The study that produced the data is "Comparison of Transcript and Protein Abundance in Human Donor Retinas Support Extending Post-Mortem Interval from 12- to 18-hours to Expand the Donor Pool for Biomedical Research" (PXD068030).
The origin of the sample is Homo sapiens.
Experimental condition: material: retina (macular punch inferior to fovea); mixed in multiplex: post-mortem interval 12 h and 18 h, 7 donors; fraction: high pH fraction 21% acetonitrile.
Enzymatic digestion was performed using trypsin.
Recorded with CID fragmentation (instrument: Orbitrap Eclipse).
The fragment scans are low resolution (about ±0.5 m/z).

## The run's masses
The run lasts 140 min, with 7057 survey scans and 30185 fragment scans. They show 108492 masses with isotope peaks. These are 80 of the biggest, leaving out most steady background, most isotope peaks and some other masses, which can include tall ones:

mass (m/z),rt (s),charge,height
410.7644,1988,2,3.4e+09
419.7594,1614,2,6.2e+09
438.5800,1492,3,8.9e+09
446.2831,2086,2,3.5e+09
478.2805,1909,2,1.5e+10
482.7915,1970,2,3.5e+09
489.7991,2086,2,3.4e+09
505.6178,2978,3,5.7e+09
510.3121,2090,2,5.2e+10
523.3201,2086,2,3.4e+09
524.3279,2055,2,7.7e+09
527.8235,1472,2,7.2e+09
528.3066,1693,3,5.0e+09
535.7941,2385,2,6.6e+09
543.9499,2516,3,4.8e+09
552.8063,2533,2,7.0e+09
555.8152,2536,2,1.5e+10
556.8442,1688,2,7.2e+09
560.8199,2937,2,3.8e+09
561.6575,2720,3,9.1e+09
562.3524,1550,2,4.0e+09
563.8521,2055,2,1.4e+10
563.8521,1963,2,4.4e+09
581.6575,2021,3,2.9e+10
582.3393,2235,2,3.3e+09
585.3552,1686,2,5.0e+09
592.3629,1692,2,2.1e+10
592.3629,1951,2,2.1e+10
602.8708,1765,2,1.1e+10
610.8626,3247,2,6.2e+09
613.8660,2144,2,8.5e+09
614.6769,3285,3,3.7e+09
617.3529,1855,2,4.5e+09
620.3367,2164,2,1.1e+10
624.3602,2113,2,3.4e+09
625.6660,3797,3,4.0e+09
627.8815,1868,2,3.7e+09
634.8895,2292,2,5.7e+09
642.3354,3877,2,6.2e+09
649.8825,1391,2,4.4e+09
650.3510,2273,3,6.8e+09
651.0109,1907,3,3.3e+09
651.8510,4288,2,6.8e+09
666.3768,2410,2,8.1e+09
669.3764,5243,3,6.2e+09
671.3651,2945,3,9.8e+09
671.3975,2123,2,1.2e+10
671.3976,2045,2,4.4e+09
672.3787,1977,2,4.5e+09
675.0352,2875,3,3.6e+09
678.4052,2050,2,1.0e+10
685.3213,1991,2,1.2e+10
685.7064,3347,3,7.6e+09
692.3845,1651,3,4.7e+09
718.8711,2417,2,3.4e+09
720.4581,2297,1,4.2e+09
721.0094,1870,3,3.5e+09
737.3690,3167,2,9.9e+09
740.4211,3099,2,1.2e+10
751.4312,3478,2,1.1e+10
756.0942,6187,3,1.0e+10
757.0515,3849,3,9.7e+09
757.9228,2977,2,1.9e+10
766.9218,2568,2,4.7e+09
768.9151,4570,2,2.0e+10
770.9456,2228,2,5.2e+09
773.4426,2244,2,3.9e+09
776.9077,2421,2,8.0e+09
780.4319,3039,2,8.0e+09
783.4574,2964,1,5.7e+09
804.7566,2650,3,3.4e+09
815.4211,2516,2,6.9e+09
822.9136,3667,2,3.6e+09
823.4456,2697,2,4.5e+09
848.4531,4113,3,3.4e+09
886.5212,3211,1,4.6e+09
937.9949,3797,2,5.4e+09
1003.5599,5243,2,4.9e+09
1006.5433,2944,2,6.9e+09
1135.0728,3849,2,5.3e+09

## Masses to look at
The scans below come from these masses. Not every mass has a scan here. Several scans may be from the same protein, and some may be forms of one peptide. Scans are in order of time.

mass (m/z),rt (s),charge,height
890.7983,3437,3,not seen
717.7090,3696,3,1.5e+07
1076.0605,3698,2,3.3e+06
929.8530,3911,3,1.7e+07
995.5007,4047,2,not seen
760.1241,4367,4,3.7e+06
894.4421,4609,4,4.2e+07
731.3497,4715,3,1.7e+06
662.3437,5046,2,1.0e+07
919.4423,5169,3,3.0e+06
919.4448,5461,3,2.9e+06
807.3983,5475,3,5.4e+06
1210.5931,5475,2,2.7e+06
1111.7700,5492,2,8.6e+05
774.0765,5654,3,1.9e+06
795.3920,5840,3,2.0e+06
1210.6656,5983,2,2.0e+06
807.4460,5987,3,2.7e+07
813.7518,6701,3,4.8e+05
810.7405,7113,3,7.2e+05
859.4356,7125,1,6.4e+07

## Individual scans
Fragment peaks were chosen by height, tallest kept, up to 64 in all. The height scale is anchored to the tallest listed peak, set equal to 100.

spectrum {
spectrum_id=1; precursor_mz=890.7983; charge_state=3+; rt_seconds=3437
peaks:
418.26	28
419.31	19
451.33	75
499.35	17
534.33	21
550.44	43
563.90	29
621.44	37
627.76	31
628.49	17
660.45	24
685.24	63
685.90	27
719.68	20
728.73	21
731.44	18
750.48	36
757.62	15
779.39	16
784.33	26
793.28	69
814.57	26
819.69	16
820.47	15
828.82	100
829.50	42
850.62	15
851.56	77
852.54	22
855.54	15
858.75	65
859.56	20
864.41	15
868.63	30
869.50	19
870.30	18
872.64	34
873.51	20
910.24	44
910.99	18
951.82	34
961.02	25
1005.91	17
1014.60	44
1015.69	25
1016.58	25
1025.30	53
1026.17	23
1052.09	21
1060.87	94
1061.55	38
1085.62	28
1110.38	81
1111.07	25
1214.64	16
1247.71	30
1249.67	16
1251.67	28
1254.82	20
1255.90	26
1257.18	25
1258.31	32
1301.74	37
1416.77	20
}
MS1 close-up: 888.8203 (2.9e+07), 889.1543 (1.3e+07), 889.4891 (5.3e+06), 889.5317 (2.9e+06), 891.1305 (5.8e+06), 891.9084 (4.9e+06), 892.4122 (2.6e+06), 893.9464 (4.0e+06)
Peak assignments: 451.33 [y1 +K[TMTpro]], 550.44 [y2 +V], 621.44 [y3 +A], 750.48 [y4 +E], 851.56 [y5 +T], 1014.60 [y6 +Y], 1085.62 [y7 +A], 1214.64 [y8 +E], 1301.74 [y9 +S], 1416.77 [y10 +N[Deamidated]], 1005.91 [y15(2+)], 418.26 [b1 +[TMTpro]-L], 660.45 [b3 +LE], 731.44 [b4 +A], 868.63 [b5 +H], 499.35 [b6(2+) +E], 563.90 [b7(2+) +E], 1254.82 [b8 +Q], 627.76 [b8(2+)], 685.24 [b9(2+) +N[Deamidated]], 793.28 [b11(2+) +SE], 828.82 [b12(2+) +A], 910.24 [b13(2+) +Y], 961.02 [b14(2+) +T], 1025.30 [b15(2+) +E], 1060.87 [b16(2+) +A], 1110.38 [b17(2+) +V], 850.62 [b5-H2O], 1052.09 [b16-H2O(2+)], 852.54 [y5+i], 869.50 [b5+i], 1015.69 [y6+i]
Peptide call: [TMTpro]-LLEAHEEQN[Deamidated]SEAYTEAVK[TMTpro], 0.95

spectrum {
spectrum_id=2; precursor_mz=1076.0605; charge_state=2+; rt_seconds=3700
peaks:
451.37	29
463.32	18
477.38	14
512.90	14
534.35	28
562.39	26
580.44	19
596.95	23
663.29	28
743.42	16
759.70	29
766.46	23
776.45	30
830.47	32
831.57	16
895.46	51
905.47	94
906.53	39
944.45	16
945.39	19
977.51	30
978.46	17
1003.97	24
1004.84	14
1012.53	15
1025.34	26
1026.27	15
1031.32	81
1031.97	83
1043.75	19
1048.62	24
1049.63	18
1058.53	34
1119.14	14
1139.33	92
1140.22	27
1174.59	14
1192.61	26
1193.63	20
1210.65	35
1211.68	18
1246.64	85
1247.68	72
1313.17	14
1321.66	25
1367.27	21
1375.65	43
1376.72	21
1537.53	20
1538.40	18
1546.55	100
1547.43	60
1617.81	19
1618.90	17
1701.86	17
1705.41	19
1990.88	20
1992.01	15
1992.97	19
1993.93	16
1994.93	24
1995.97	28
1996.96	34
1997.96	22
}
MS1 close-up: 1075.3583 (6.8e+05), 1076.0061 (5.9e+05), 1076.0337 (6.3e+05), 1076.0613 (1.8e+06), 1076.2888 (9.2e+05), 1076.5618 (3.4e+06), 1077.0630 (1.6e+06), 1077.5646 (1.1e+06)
Peak assignments: 451.37 [y1 +K[TMTpro]], 580.44 [y2 +E], 743.42 [y3 +Y], 830.47 [y4 +S], 977.51 [y5 +F], 1048.62 [y6 +A], 1246.64 [y8 +PT], 1375.65 [y9 +E], 1617.81 [y11 +EI], 534.35 [b2 +[TMTpro]-ND], 663.29 [b3 +E], 776.45 [b4 +I], 905.47 [b5 +E], 1174.59 [b8 +PTA], 1321.66 [b9 +F], 562.39 [y2-H2O], 831.57 [y4+i], 906.53 [b5+i], 978.46 [y5+i], 1049.63 [y6+i], 1247.68 [y8+i], 1376.72 [y9+i], 1618.90 [y11+i]
Peptide call: [TMTpro]-NDEIEPTAFSYEK[TMTpro], 0.99

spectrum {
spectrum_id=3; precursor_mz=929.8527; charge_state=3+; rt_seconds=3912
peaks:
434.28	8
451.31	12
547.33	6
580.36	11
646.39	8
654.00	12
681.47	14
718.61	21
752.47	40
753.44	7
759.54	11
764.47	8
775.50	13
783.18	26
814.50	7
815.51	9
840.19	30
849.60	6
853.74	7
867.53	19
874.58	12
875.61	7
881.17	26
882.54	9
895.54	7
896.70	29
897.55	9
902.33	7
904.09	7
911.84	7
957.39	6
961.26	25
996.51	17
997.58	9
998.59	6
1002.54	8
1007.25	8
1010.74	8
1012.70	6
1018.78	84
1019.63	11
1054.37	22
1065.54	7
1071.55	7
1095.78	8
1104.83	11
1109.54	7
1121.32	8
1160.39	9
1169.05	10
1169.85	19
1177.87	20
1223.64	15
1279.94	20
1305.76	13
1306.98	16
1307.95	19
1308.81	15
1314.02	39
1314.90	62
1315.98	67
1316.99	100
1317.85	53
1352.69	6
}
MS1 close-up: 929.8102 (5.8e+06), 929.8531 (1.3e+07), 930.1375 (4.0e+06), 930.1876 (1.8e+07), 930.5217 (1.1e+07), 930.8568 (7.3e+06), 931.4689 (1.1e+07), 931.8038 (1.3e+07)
Peak assignments: 451.31 [y1 +K[TMTpro]], 580.36 [y2 +E], 681.47 [y3 +T], 752.47 [y4 +A], 867.53 [y5 +D], 996.51 [y6 +E], 1109.54 [y7 +I], 1223.64 [y8 +N], 1352.69 [y9 +E], 1007.25 [y12(2+) +VK[TMTpro]E], 1071.55 [y13(2+) +E], 1121.32 [y14(2+) +V], 1177.87 [y15(2+) +I], 547.33 [b2 +[TMTpro]-EI], 646.39 [b3 +V], 775.50 [b4 +E], 874.58 [b5 +V], 1306.98 [b6 +K[TMTpro]], 654.00 [b6(2+)], 718.61 [b7(2+) +E], 783.18 [b8(2+) +E], 840.19 [b9(2+) +N], 896.70 [b10(2+) +I], 961.26 [b11(2+) +E], 1018.78 [b12(2+) +D], 1054.37 [b13(2+) +A], 1104.83 [b14(2+) +T], 1095.78 [b14-H2O(2+)], 1160.39 [b15-H2O(2+)], 753.44 [y4+i], 875.61 [b5+i], 997.58 [y6+i]
Peptide call: [TMTpro]-EIVEVK[TMTpro]EENIEDATEK[TMTpro], 0.99

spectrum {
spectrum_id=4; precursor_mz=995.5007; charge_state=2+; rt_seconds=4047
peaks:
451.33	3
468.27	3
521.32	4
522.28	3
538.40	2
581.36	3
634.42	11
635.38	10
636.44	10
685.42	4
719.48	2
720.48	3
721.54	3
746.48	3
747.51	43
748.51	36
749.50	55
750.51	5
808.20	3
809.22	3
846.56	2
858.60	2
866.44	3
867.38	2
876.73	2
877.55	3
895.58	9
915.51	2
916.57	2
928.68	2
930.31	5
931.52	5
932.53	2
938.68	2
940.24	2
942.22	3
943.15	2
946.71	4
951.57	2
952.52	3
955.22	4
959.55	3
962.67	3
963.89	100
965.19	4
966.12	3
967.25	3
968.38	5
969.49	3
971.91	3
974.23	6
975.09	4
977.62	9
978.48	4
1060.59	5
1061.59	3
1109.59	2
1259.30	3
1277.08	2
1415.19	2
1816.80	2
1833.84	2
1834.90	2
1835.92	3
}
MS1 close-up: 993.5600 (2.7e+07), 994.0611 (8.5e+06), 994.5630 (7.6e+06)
Peak assignments: 746.48 [y6], 931.52 [y8 +NA], 1060.59 [y9 +E], 468.27 [b1 +[TMTpro]-Y], 581.36 [b2 +L], 930.31 [b5 +M[Oxidation]SD], 932.53 [y8+i], 1061.59 [y9+i]
Peptide call: [TMTpro]-YLM[Oxidation]SDENAPVFLDR, 0.65

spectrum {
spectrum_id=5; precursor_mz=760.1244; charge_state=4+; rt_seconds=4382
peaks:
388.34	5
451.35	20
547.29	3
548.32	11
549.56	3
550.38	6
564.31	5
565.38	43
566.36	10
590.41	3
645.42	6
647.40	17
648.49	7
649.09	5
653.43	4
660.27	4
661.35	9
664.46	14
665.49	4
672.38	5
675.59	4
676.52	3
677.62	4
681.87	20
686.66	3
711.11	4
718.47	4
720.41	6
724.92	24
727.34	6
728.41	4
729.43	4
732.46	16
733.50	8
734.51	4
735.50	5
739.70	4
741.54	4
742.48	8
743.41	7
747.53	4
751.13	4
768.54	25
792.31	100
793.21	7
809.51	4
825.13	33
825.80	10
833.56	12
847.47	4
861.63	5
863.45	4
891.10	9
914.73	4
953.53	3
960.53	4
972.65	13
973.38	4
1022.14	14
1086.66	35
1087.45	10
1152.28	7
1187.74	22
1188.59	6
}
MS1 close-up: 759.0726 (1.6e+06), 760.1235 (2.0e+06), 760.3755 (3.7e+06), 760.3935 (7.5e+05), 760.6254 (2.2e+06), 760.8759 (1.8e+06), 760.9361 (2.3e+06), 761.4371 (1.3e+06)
Peak assignments: 451.35 [y1 +K[TMTpro]], 565.38 [y2 +N], 664.46 [y3 +V], 735.50 [y4 +A], 861.63 [b5], 833.56 [b12(2+)], 891.10 [b13(2+) +D], 972.65 [b14(2+) +Y], 1022.14 [b15(2+) +V], 1086.66 [b16(2+) +E], 1152.28 [b17(2+) +M], 1187.74 [b18(2+) +A], 647.40 [y3-NH3], 566.36 [y2+i], 648.49 [y3-NH3+i], 665.49 [y3+i]
Peptide call: [TMTpro]-LRGDDEEGEC[Carbamidomethyl]SIDYVEMAVNK[TMTpro], 0.99

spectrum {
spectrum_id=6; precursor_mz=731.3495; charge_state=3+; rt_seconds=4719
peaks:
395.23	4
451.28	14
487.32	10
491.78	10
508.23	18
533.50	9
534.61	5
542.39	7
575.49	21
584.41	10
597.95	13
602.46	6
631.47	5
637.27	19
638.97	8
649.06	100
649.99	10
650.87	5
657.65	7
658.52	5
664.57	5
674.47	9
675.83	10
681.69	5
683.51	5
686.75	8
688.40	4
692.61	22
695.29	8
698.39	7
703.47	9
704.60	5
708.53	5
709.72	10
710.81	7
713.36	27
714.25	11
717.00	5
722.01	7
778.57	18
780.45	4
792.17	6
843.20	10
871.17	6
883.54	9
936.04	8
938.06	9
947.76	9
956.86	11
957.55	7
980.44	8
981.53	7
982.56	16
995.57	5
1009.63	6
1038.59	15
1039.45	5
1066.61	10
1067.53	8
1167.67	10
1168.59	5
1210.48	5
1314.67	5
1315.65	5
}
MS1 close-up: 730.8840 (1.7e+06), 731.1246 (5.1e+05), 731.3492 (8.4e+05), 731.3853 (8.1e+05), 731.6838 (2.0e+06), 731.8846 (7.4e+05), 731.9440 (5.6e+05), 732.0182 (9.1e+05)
Peak assignments: 508.23 [y3 +WM[Oxidation]R], 637.27 [y4 +E], 980.44 [y7 +DEV], 1210.48 [y9 +TE], 649.06 [b3 +[TMTpro]-ALC[Carbamidomethyl]], 883.54 [b5 +SF], 982.56 [b6 +V], 491.78 [b6(2+)], 542.39 [b7(2+) +T], 664.57 [b9(2+) +ED], 778.57 [b11(2+) +EV], 843.20 [b12(2+) +E], 936.04 [b13(2+) +W], 1009.63 [b14(2+) +M[Oxidation]], 533.50 [b7-H2O(2+)], 597.95 [b8-H2O(2+)], 649.99 [b3+i]
Peptide call: [TMTpro]-ALC[Carbamidomethyl]SFVTEDEVEWM[Oxidation]R, 0.90

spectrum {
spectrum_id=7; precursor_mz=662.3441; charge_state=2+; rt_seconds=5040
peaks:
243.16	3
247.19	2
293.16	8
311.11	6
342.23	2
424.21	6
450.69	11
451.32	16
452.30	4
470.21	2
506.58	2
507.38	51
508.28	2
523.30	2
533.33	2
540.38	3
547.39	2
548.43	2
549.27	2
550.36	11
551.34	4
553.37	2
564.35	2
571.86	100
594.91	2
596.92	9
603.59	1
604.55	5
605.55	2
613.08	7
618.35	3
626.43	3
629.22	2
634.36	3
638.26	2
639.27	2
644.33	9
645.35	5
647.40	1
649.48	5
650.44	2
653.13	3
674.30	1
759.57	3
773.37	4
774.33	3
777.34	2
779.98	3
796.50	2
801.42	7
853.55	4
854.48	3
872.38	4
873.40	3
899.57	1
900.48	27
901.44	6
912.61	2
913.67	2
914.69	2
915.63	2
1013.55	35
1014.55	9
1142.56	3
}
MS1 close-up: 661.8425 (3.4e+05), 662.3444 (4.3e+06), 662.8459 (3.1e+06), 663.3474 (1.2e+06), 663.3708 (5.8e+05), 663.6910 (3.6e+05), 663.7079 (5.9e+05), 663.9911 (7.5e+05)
Peak assignments: 311.11 [y2 +EY], 424.21 [y3 +I], 523.30 [y4 +V], 638.26 [b3 +[TMTpro]-GEF], 801.42 [b4 +Y], 900.48 [b5 +V], 1013.55 [b6 +I], 1142.56 [b7 +E], 293.16 [y2-H2O], 773.37 [a4], 901.44 [b5+i], 1014.55 [b6+i]
Peptide call: [TMTpro]-GEFYVIEY, 0.99

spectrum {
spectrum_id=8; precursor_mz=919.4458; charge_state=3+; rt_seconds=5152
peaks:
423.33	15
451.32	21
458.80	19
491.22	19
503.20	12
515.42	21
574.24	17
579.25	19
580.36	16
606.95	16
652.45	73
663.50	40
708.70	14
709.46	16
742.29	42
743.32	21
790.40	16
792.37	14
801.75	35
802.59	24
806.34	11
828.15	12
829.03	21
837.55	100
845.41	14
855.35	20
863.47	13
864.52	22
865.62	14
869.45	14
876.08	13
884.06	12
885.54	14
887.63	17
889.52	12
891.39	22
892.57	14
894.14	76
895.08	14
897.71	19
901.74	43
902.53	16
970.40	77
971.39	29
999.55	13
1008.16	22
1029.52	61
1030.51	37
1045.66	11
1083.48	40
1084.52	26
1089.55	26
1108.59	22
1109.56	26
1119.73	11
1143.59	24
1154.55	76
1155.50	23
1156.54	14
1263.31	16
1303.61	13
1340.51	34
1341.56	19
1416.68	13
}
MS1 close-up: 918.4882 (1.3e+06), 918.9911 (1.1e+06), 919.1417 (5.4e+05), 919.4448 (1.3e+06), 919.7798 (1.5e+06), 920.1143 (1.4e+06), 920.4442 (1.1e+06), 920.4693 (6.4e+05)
Peak assignments: 579.25 [y5], 742.29 [y6 +Y], 855.35 [y7 +I], 970.40 [y8 +D], 1083.48 [y9 +I], 1154.55 [y10 +A], 1340.51 [y12 +N[Deamidated]A], 864.52 [y15(2+) +NC[Carbamidomethyl]L], 491.22 [b2 +[TMTpro]-AD], 845.41 [b5 +PQE], 1029.52 [b7 +AI], 1143.59 [b8 +N], 1303.61 [b9 +C[Carbamidomethyl]], 652.45 [b9(2+)], 1416.68 [b10 +L], 801.75 [b12(2+) +N[Deamidated]A], 837.55 [b13(2+) +A], 894.14 [b14(2+) +I], 1008.16 [b16(2+) +DI], 1089.55 [b17(2+) +Y], 1263.31 [b20(2+) +TDM], 743.32 [y6+i], 971.39 [y8+i], 1030.51 [b7+i], 1084.52 [y9+i], 1155.50 [y10+i], 1341.56 [y12+i]
Peptide call: [TMTpro]-ADPQEAINC[Carbamidomethyl]LN[Deamidated]AAIDIYTDMGR, 0.95

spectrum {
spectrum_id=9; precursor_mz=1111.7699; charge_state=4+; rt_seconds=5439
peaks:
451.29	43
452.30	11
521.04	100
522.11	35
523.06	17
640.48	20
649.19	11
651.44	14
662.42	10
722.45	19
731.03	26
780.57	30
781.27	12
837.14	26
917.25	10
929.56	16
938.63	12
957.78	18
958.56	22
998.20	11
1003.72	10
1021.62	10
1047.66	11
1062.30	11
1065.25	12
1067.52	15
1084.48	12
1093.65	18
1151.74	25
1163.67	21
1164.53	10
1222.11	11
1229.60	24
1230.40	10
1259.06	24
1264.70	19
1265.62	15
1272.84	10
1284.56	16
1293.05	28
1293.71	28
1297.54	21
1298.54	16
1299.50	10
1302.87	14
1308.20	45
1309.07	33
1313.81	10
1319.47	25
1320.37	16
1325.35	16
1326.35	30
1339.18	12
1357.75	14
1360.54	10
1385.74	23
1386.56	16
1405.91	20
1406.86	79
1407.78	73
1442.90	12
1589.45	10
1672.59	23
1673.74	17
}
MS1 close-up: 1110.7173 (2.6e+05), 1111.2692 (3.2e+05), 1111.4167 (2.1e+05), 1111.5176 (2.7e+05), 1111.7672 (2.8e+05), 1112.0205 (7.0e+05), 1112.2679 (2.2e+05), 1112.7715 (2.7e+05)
Peak assignments: 451.29 [y1 +K[TMTpro]], 651.44 [y3 +TV], 722.45 [y4 +A], 938.63 [y15(2+)], 1084.48 [y17(2+) +EY], 1163.67 [y19(2+) +GT], 1264.70 [y21(2+) +SD], 1293.05 [y22(2+) +G], 1385.74 [y24(2+) +GQ], 1297.54 [b9], 780.57 [b11(2+) +YV], 1672.59 [b12 +I], 452.30 [y1+i], 1298.54 [b9+i], 1673.74 [b12+i]
Peptide call: [TMTpro]-MDEGC[Carbamidomethyl]GETIYVIGQGSDGTEYGLSEADMEASYATVK[TMTpro] via the M+2 peak, 0.90

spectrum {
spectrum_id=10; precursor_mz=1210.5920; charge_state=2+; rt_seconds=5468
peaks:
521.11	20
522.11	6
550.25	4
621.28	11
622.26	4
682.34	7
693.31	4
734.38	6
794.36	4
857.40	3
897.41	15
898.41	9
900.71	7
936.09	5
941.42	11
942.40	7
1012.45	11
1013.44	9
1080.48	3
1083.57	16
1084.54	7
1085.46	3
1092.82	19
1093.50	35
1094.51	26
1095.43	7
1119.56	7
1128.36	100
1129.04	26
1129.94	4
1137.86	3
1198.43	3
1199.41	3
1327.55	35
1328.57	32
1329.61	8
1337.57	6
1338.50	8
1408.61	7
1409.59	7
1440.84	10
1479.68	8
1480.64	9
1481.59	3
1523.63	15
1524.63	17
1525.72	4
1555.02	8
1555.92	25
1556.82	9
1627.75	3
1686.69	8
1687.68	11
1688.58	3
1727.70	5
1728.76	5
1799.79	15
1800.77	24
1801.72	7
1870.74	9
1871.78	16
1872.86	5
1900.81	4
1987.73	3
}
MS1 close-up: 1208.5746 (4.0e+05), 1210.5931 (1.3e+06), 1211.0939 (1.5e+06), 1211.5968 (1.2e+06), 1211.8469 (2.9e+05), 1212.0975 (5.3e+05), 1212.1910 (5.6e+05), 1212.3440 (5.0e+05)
Peak assignments: 550.25 [y5], 621.28 [y6 +A], 734.38 [y7 +I], 897.41 [y8 +Y], 1093.50 [y10 +PV], 1337.57 [y12 +DE], 1408.61 [y13 +A], 1479.68 [y14 +A], 1727.70 [y16 +TF], 693.31 [b3 +[TMTpro]-EC[Carbamidomethyl]V], 794.36 [b4 +T], 941.42 [b5 +F], 1012.45 [b6 +A], 1083.57 [b7 +A], 1198.43 [b8 +D], 1327.55 [b9 +E], 1523.63 [b11 +PV], 1686.69 [b12 +Y], 1799.79 [b13 +I], 1870.74 [b14 +A], 622.26 [y6+i], 898.41 [y8+i], 942.40 [b5+i], 1013.44 [b6+i], 1084.54 [b7+i], 1094.51 [y10+i], 1328.57 [b9+i], 1409.59 [y13+i], 1524.63 [b11+i], 1728.76 [y16+i]
Peptide call: [TMTpro]-EC[Carbamidomethyl]VTFAADEPVYIAGQQAF, 0.99

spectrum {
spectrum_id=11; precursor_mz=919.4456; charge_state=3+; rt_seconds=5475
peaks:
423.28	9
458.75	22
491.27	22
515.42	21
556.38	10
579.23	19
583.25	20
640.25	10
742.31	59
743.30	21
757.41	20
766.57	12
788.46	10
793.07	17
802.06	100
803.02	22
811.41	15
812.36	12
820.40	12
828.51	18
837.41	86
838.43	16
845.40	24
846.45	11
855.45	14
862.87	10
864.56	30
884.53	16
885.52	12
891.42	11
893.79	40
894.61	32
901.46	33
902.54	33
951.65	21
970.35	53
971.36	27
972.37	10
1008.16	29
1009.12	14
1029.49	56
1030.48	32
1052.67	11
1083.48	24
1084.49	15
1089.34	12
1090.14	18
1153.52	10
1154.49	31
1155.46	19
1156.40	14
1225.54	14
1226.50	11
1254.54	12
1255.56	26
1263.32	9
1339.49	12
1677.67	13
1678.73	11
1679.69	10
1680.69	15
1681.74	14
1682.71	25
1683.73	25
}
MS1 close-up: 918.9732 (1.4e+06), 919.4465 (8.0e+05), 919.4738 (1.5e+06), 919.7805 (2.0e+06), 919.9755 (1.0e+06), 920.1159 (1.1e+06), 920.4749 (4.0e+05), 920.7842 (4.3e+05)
The same precursor as scan 8, but 5 min later. A modification may sit on another residue here, which would move the fragments between the two sites. Shared peaks include scan 8's b20(2+), y5, y6, y7, y8, y9, y10 and y15(2+).
Peak assignments: 579.23 [y5], 742.31 [y6 +Y], 855.45 [y7 +I], 970.35 [y8 +D], 1083.48 [y9 +I], 1154.49 [y10 +A], 1225.54 [y11 +A], 1339.49 [y12 +N], 864.56 [y15(2+) +N[Deamidated]C[Carbamidomethyl]L], 491.27 [b2 +[TMTpro]-AD], 845.40 [b5 +PQE], 1029.49 [b7 +AI], 515.42 [b7(2+)], 766.57 [b11(2+)], 802.06 [b12(2+) +A], 837.41 [b13(2+) +A], 893.79 [b14(2+) +I], 951.65 [b15(2+) +D], 1008.16 [b16(2+) +I], 1263.32 [b20(2+)], 757.41 [b11-H2O(2+)], 793.07 [b12-H2O(2+)], 743.30 [y6+i], 846.45 [b5+i], 971.36 [y8+i], 1030.48 [b7+i], 1084.49 [y9+i], 1155.46 [y10+i], 1226.50 [y11+i]
Peptide call: [TMTpro]-ADPQEAIN[Deamidated]C[Carbamidomethyl]LNAAIDIYTDMGR, 0.75 / [TMTpro]-ADPQEAINC[Carbamidomethyl]LN[Deamidated]AAIDIYTDMGR, 0.20
The site of the modification is ambiguous.

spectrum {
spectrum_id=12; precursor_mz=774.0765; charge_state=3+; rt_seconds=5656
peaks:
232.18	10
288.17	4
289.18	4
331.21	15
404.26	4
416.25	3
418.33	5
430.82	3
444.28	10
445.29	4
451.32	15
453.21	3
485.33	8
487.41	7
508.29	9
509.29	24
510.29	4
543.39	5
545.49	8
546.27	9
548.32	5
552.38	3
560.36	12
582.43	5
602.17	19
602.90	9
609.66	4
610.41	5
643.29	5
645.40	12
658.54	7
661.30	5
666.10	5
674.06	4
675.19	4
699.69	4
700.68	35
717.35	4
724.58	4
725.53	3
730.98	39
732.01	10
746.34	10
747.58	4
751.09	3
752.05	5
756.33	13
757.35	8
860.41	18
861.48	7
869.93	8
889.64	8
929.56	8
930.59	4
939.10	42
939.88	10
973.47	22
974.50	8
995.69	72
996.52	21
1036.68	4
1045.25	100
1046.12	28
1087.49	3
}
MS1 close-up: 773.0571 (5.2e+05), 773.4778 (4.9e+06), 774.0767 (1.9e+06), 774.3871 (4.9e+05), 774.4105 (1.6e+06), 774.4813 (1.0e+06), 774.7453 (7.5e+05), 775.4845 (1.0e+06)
Peak assignments: 232.18 [y2 +GR], 331.21 [y3 +V], 444.28 [y4 +I], 543.39 [y5 +V], 1087.49 [y10], 404.26 [b1 +[TMTpro]-V], 661.30 [b4 +AGE], 889.64 [b15(2+)], 939.10 [b16(2+) +V], 995.69 [b17(2+) +I], 1045.25 [b18(2+) +V], 756.33 [y7-NH3], 643.29 [b4-H2O], 730.98 [y13(2+) or b12(2+)], 860.41 [y8 or b7], 973.47 [y9 or b8], 445.29 [y4+i], 757.35 [y7-NH3+i]
Peptide call: [TMTpro]-VAGEAAGIMENISDDVIVGR, 0.99

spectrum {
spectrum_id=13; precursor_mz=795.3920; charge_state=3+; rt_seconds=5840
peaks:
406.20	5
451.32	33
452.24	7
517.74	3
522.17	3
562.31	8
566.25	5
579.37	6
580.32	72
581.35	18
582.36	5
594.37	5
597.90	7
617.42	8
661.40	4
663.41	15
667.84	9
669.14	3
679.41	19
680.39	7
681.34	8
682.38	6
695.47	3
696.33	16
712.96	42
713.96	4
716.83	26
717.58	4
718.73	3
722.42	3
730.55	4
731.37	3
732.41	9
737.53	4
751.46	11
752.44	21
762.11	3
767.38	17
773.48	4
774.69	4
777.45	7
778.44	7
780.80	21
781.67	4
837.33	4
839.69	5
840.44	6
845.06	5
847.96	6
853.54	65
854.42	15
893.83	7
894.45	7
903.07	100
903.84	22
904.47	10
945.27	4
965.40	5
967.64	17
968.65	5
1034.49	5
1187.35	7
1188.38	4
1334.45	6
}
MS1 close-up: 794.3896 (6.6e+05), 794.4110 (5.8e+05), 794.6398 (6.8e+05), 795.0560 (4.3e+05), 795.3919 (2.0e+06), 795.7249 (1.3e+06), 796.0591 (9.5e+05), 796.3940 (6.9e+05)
Peak assignments: 451.32 [y1 +K[TMTpro]], 580.32 [y2 +E], 679.41 [y3 +V], 406.20 [b1 +[TMTpro]-T], 566.25 [b2 +C[Carbamidomethyl]], 681.34 [b3 +D], 837.33 [b5 +GV], 965.40 [b6 +Q], 1187.35 [b8 +C[Trioxidation]A], 594.37 [b8(2+)], 1334.45 [b9 +F], 667.84 [b9(2+)], 732.41 [b10(2+) +E], 853.54 [b12(2+) +EL], 903.07 [b13(2+) +V], 967.64 [b14(2+) +E], 562.31 [y2-H2O], 661.40 [y3-H2O], 904.47 [y5-NH3], 663.41 [b3-H2O], 452.24 [y1+i], 581.35 [y2+i], 680.39 [y3+i], 1188.38 [b8+i]
Peptide call: [TMTpro]-TC[Carbamidomethyl]DGVQC[Trioxidation]AFEELVEK[TMTpro], 0.85

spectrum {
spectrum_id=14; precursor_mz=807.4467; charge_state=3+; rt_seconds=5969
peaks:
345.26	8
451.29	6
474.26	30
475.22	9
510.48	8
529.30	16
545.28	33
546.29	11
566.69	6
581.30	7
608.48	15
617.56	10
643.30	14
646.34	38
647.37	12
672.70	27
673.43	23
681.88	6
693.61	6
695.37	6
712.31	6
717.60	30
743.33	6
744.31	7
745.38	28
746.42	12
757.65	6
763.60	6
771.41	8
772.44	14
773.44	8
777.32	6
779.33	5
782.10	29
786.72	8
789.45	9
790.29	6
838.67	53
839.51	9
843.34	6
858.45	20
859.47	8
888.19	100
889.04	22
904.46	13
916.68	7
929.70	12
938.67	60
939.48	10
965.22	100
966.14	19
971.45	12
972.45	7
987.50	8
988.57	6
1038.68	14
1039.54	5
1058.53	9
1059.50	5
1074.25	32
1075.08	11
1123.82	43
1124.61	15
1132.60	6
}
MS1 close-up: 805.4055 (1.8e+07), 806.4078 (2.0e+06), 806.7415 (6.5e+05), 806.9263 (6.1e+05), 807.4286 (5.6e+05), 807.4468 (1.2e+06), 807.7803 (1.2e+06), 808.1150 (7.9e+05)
Peak assignments: 345.26 [y3 +AVR], 474.26 [y4 +E], 545.28 [y5 +A], 646.34 [y6 +T], 745.38 [y7 +V], 858.45 [y8 +L], 987.50 [y9 +E], 1058.53 [y10 +A], 777.32 [b6], 1132.60 [b9 +LEL], 617.56 [b10(2+) +T], 681.88 [b11(2+) +E], 717.60 [b12(2+) +A], 782.10 [b13(2+) +E], 838.67 [b14(2+) +L], 888.19 [b15(2+) +V], 938.67 [b16(2+) +T], 1038.68 [b18(2+) +AE], 1074.25 [b19(2+) +A], 1123.82 [b20(2+) +V], 608.48 [b10-H2O(2+)], 929.70 [b16-H2O(2+)], 965.22 [b17-H2O(2+)], 475.22 [y4+i], 546.29 [y5+i], 647.37 [y6+i], 746.42 [y7+i], 859.47 [y8+i], 988.57 [y9+i], 1059.50 [y10+i]
Peptide call: [TMTpro]-GAASSVLELTEAELVTAEAVR, 0.90

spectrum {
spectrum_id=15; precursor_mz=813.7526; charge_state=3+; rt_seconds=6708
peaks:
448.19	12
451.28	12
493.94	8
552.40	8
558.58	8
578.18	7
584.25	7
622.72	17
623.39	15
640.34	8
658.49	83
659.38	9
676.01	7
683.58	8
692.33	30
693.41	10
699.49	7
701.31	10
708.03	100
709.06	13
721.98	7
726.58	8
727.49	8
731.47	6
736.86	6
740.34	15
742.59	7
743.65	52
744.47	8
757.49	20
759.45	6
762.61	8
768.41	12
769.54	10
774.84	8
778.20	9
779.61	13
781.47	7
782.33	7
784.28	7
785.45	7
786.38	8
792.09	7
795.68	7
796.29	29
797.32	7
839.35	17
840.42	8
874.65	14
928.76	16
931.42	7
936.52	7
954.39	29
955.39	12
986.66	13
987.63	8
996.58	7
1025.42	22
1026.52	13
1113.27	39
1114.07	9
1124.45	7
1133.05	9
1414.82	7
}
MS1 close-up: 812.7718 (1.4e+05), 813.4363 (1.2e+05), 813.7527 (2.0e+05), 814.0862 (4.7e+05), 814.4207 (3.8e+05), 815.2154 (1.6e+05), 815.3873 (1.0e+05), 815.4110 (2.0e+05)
Peak assignments: 448.19 [y3 +C[Carbamidomethyl]IR], 692.33 [y5 +DE], 839.35 [y6 +F], 954.39 [y7 +D], 1025.42 [y8 +A], 1124.45 [y9 +V], 759.45 [b4], 986.66 [b6 +QV], 658.49 [b9(2+) +EEA], 1414.82 [b10 +V], 708.03 [b10(2+)], 743.65 [b11(2+) +A], 874.65 [b13(2+) +DF], 996.58 [b15(2+) +DE], 1133.05 [b17(2+) +C[Carbamidomethyl]I], 792.09 [b12-H2O(2+)], 731.47 [a4], 693.41 [y5+i], 840.42 [y6+i], 955.39 [y7+i], 987.63 [b6+i], 1026.52 [y8+i]
Peptide call: [TMTpro]-ILLDQVEEAVADFDEC[Carbamidomethyl]IR, 0.99

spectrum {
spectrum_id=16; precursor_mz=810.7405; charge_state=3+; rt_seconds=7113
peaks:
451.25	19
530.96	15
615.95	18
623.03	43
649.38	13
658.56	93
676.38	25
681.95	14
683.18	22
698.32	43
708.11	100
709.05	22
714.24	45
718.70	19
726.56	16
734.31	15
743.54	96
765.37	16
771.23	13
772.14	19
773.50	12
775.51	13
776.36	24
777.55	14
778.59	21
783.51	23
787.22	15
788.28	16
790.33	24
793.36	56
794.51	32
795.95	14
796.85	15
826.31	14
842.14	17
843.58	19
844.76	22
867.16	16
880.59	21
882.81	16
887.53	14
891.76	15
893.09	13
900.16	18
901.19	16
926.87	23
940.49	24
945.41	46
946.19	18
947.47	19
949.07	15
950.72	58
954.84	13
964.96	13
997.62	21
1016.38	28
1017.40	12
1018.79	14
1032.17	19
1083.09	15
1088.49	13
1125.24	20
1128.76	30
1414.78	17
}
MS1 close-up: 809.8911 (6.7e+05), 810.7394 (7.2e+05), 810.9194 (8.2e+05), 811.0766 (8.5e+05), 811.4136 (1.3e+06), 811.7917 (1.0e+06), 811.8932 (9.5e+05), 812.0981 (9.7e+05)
Peak assignments: -
Peptide call: unidentified

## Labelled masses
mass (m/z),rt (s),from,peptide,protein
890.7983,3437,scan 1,[TMTpro]-LLEAHEEQN[Deamidated]SEAYTEAVK[TMTpro],NAPB
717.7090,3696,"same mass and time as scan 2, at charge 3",[TMTpro]-NDEIEPTAFSYEK[TMTpro],PLCB4
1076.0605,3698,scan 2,[TMTpro]-NDEIEPTAFSYEK[TMTpro],PLCB4
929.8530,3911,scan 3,[TMTpro]-EIVEVK[TMTpro]EENIEDATEK[TMTpro],HMGN5
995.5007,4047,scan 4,[TMTpro]-YLM[Oxidation]SDENAPVFLDR (uncertain),"PLCB4, if the peptide is right"
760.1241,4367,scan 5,[TMTpro]-LRGDDEEGEC[Carbamidomethyl]SIDYVEMAVNK[TMTpro],ALDH1L1
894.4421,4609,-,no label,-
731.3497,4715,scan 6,[TMTpro]-ALC[Carbamidomethyl]SFVTEDEVEWM[Oxidation]R,MRPS9
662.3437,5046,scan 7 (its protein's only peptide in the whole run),[TMTpro]-GEFYVIEY,FXR1 (or a close relative) (rests on one peptide)
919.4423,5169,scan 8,[TMTpro]-ADPQEAINC[Carbamidomethyl]LN[Deamidated]AAIDIYTDMGR,NAPB
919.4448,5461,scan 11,[TMTpro]-ADPQEAIN[Deamidated]C[Carbamidomethyl]LNAAIDIYTDMGR (site uncertain),NAPB
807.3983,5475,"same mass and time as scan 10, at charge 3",[TMTpro]-EC[Carbamidomethyl]VTFAADEPVYIAGQQAF,HNRNPLL
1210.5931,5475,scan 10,[TMTpro]-EC[Carbamidomethyl]VTFAADEPVYIAGQQAF,HNRNPLL
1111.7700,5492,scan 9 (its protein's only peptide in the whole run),[TMTpro]-MDEGC[Carbamidomethyl]GETIYVIGQGSDGTEYGLSEADMEASYATVK[TMTpro] via the M+2 peak,GTPBP1 (rests on one peptide)
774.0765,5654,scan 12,[TMTpro]-VAGEAAGIMENISDDVIVGR,KDM1A
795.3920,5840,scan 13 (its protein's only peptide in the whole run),[TMTpro]-TC[Carbamidomethyl]DGVQC[Trioxidation]AFEELVEK[TMTpro],RAB18 (rests on one peptide)
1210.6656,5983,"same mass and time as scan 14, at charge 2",[TMTpro]-GAASSVLELTEAELVTAEAVR,ALDH1L1
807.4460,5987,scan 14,[TMTpro]-GAASSVLELTEAELVTAEAVR,ALDH1L1
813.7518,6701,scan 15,[TMTpro]-ILLDQVEEAVADFDEC[Carbamidomethyl]IR,TOMM70
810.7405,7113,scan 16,no label,-
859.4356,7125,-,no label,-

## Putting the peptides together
- Scans 1, 8 and 11: 2 peptides of Beta-soluble NSF attachment protein (NAPB, Q9H115). These scans cover residues 95-116 and 247-264 of its 298 residues.
- Scans 5 and 14: 2 peptides of Cytosolic 10-formyltetrahydrofolate dehydrogenase (ALDH1L1, O75891). These scans cover residues 308-328 and 395-415 of its 902 residues.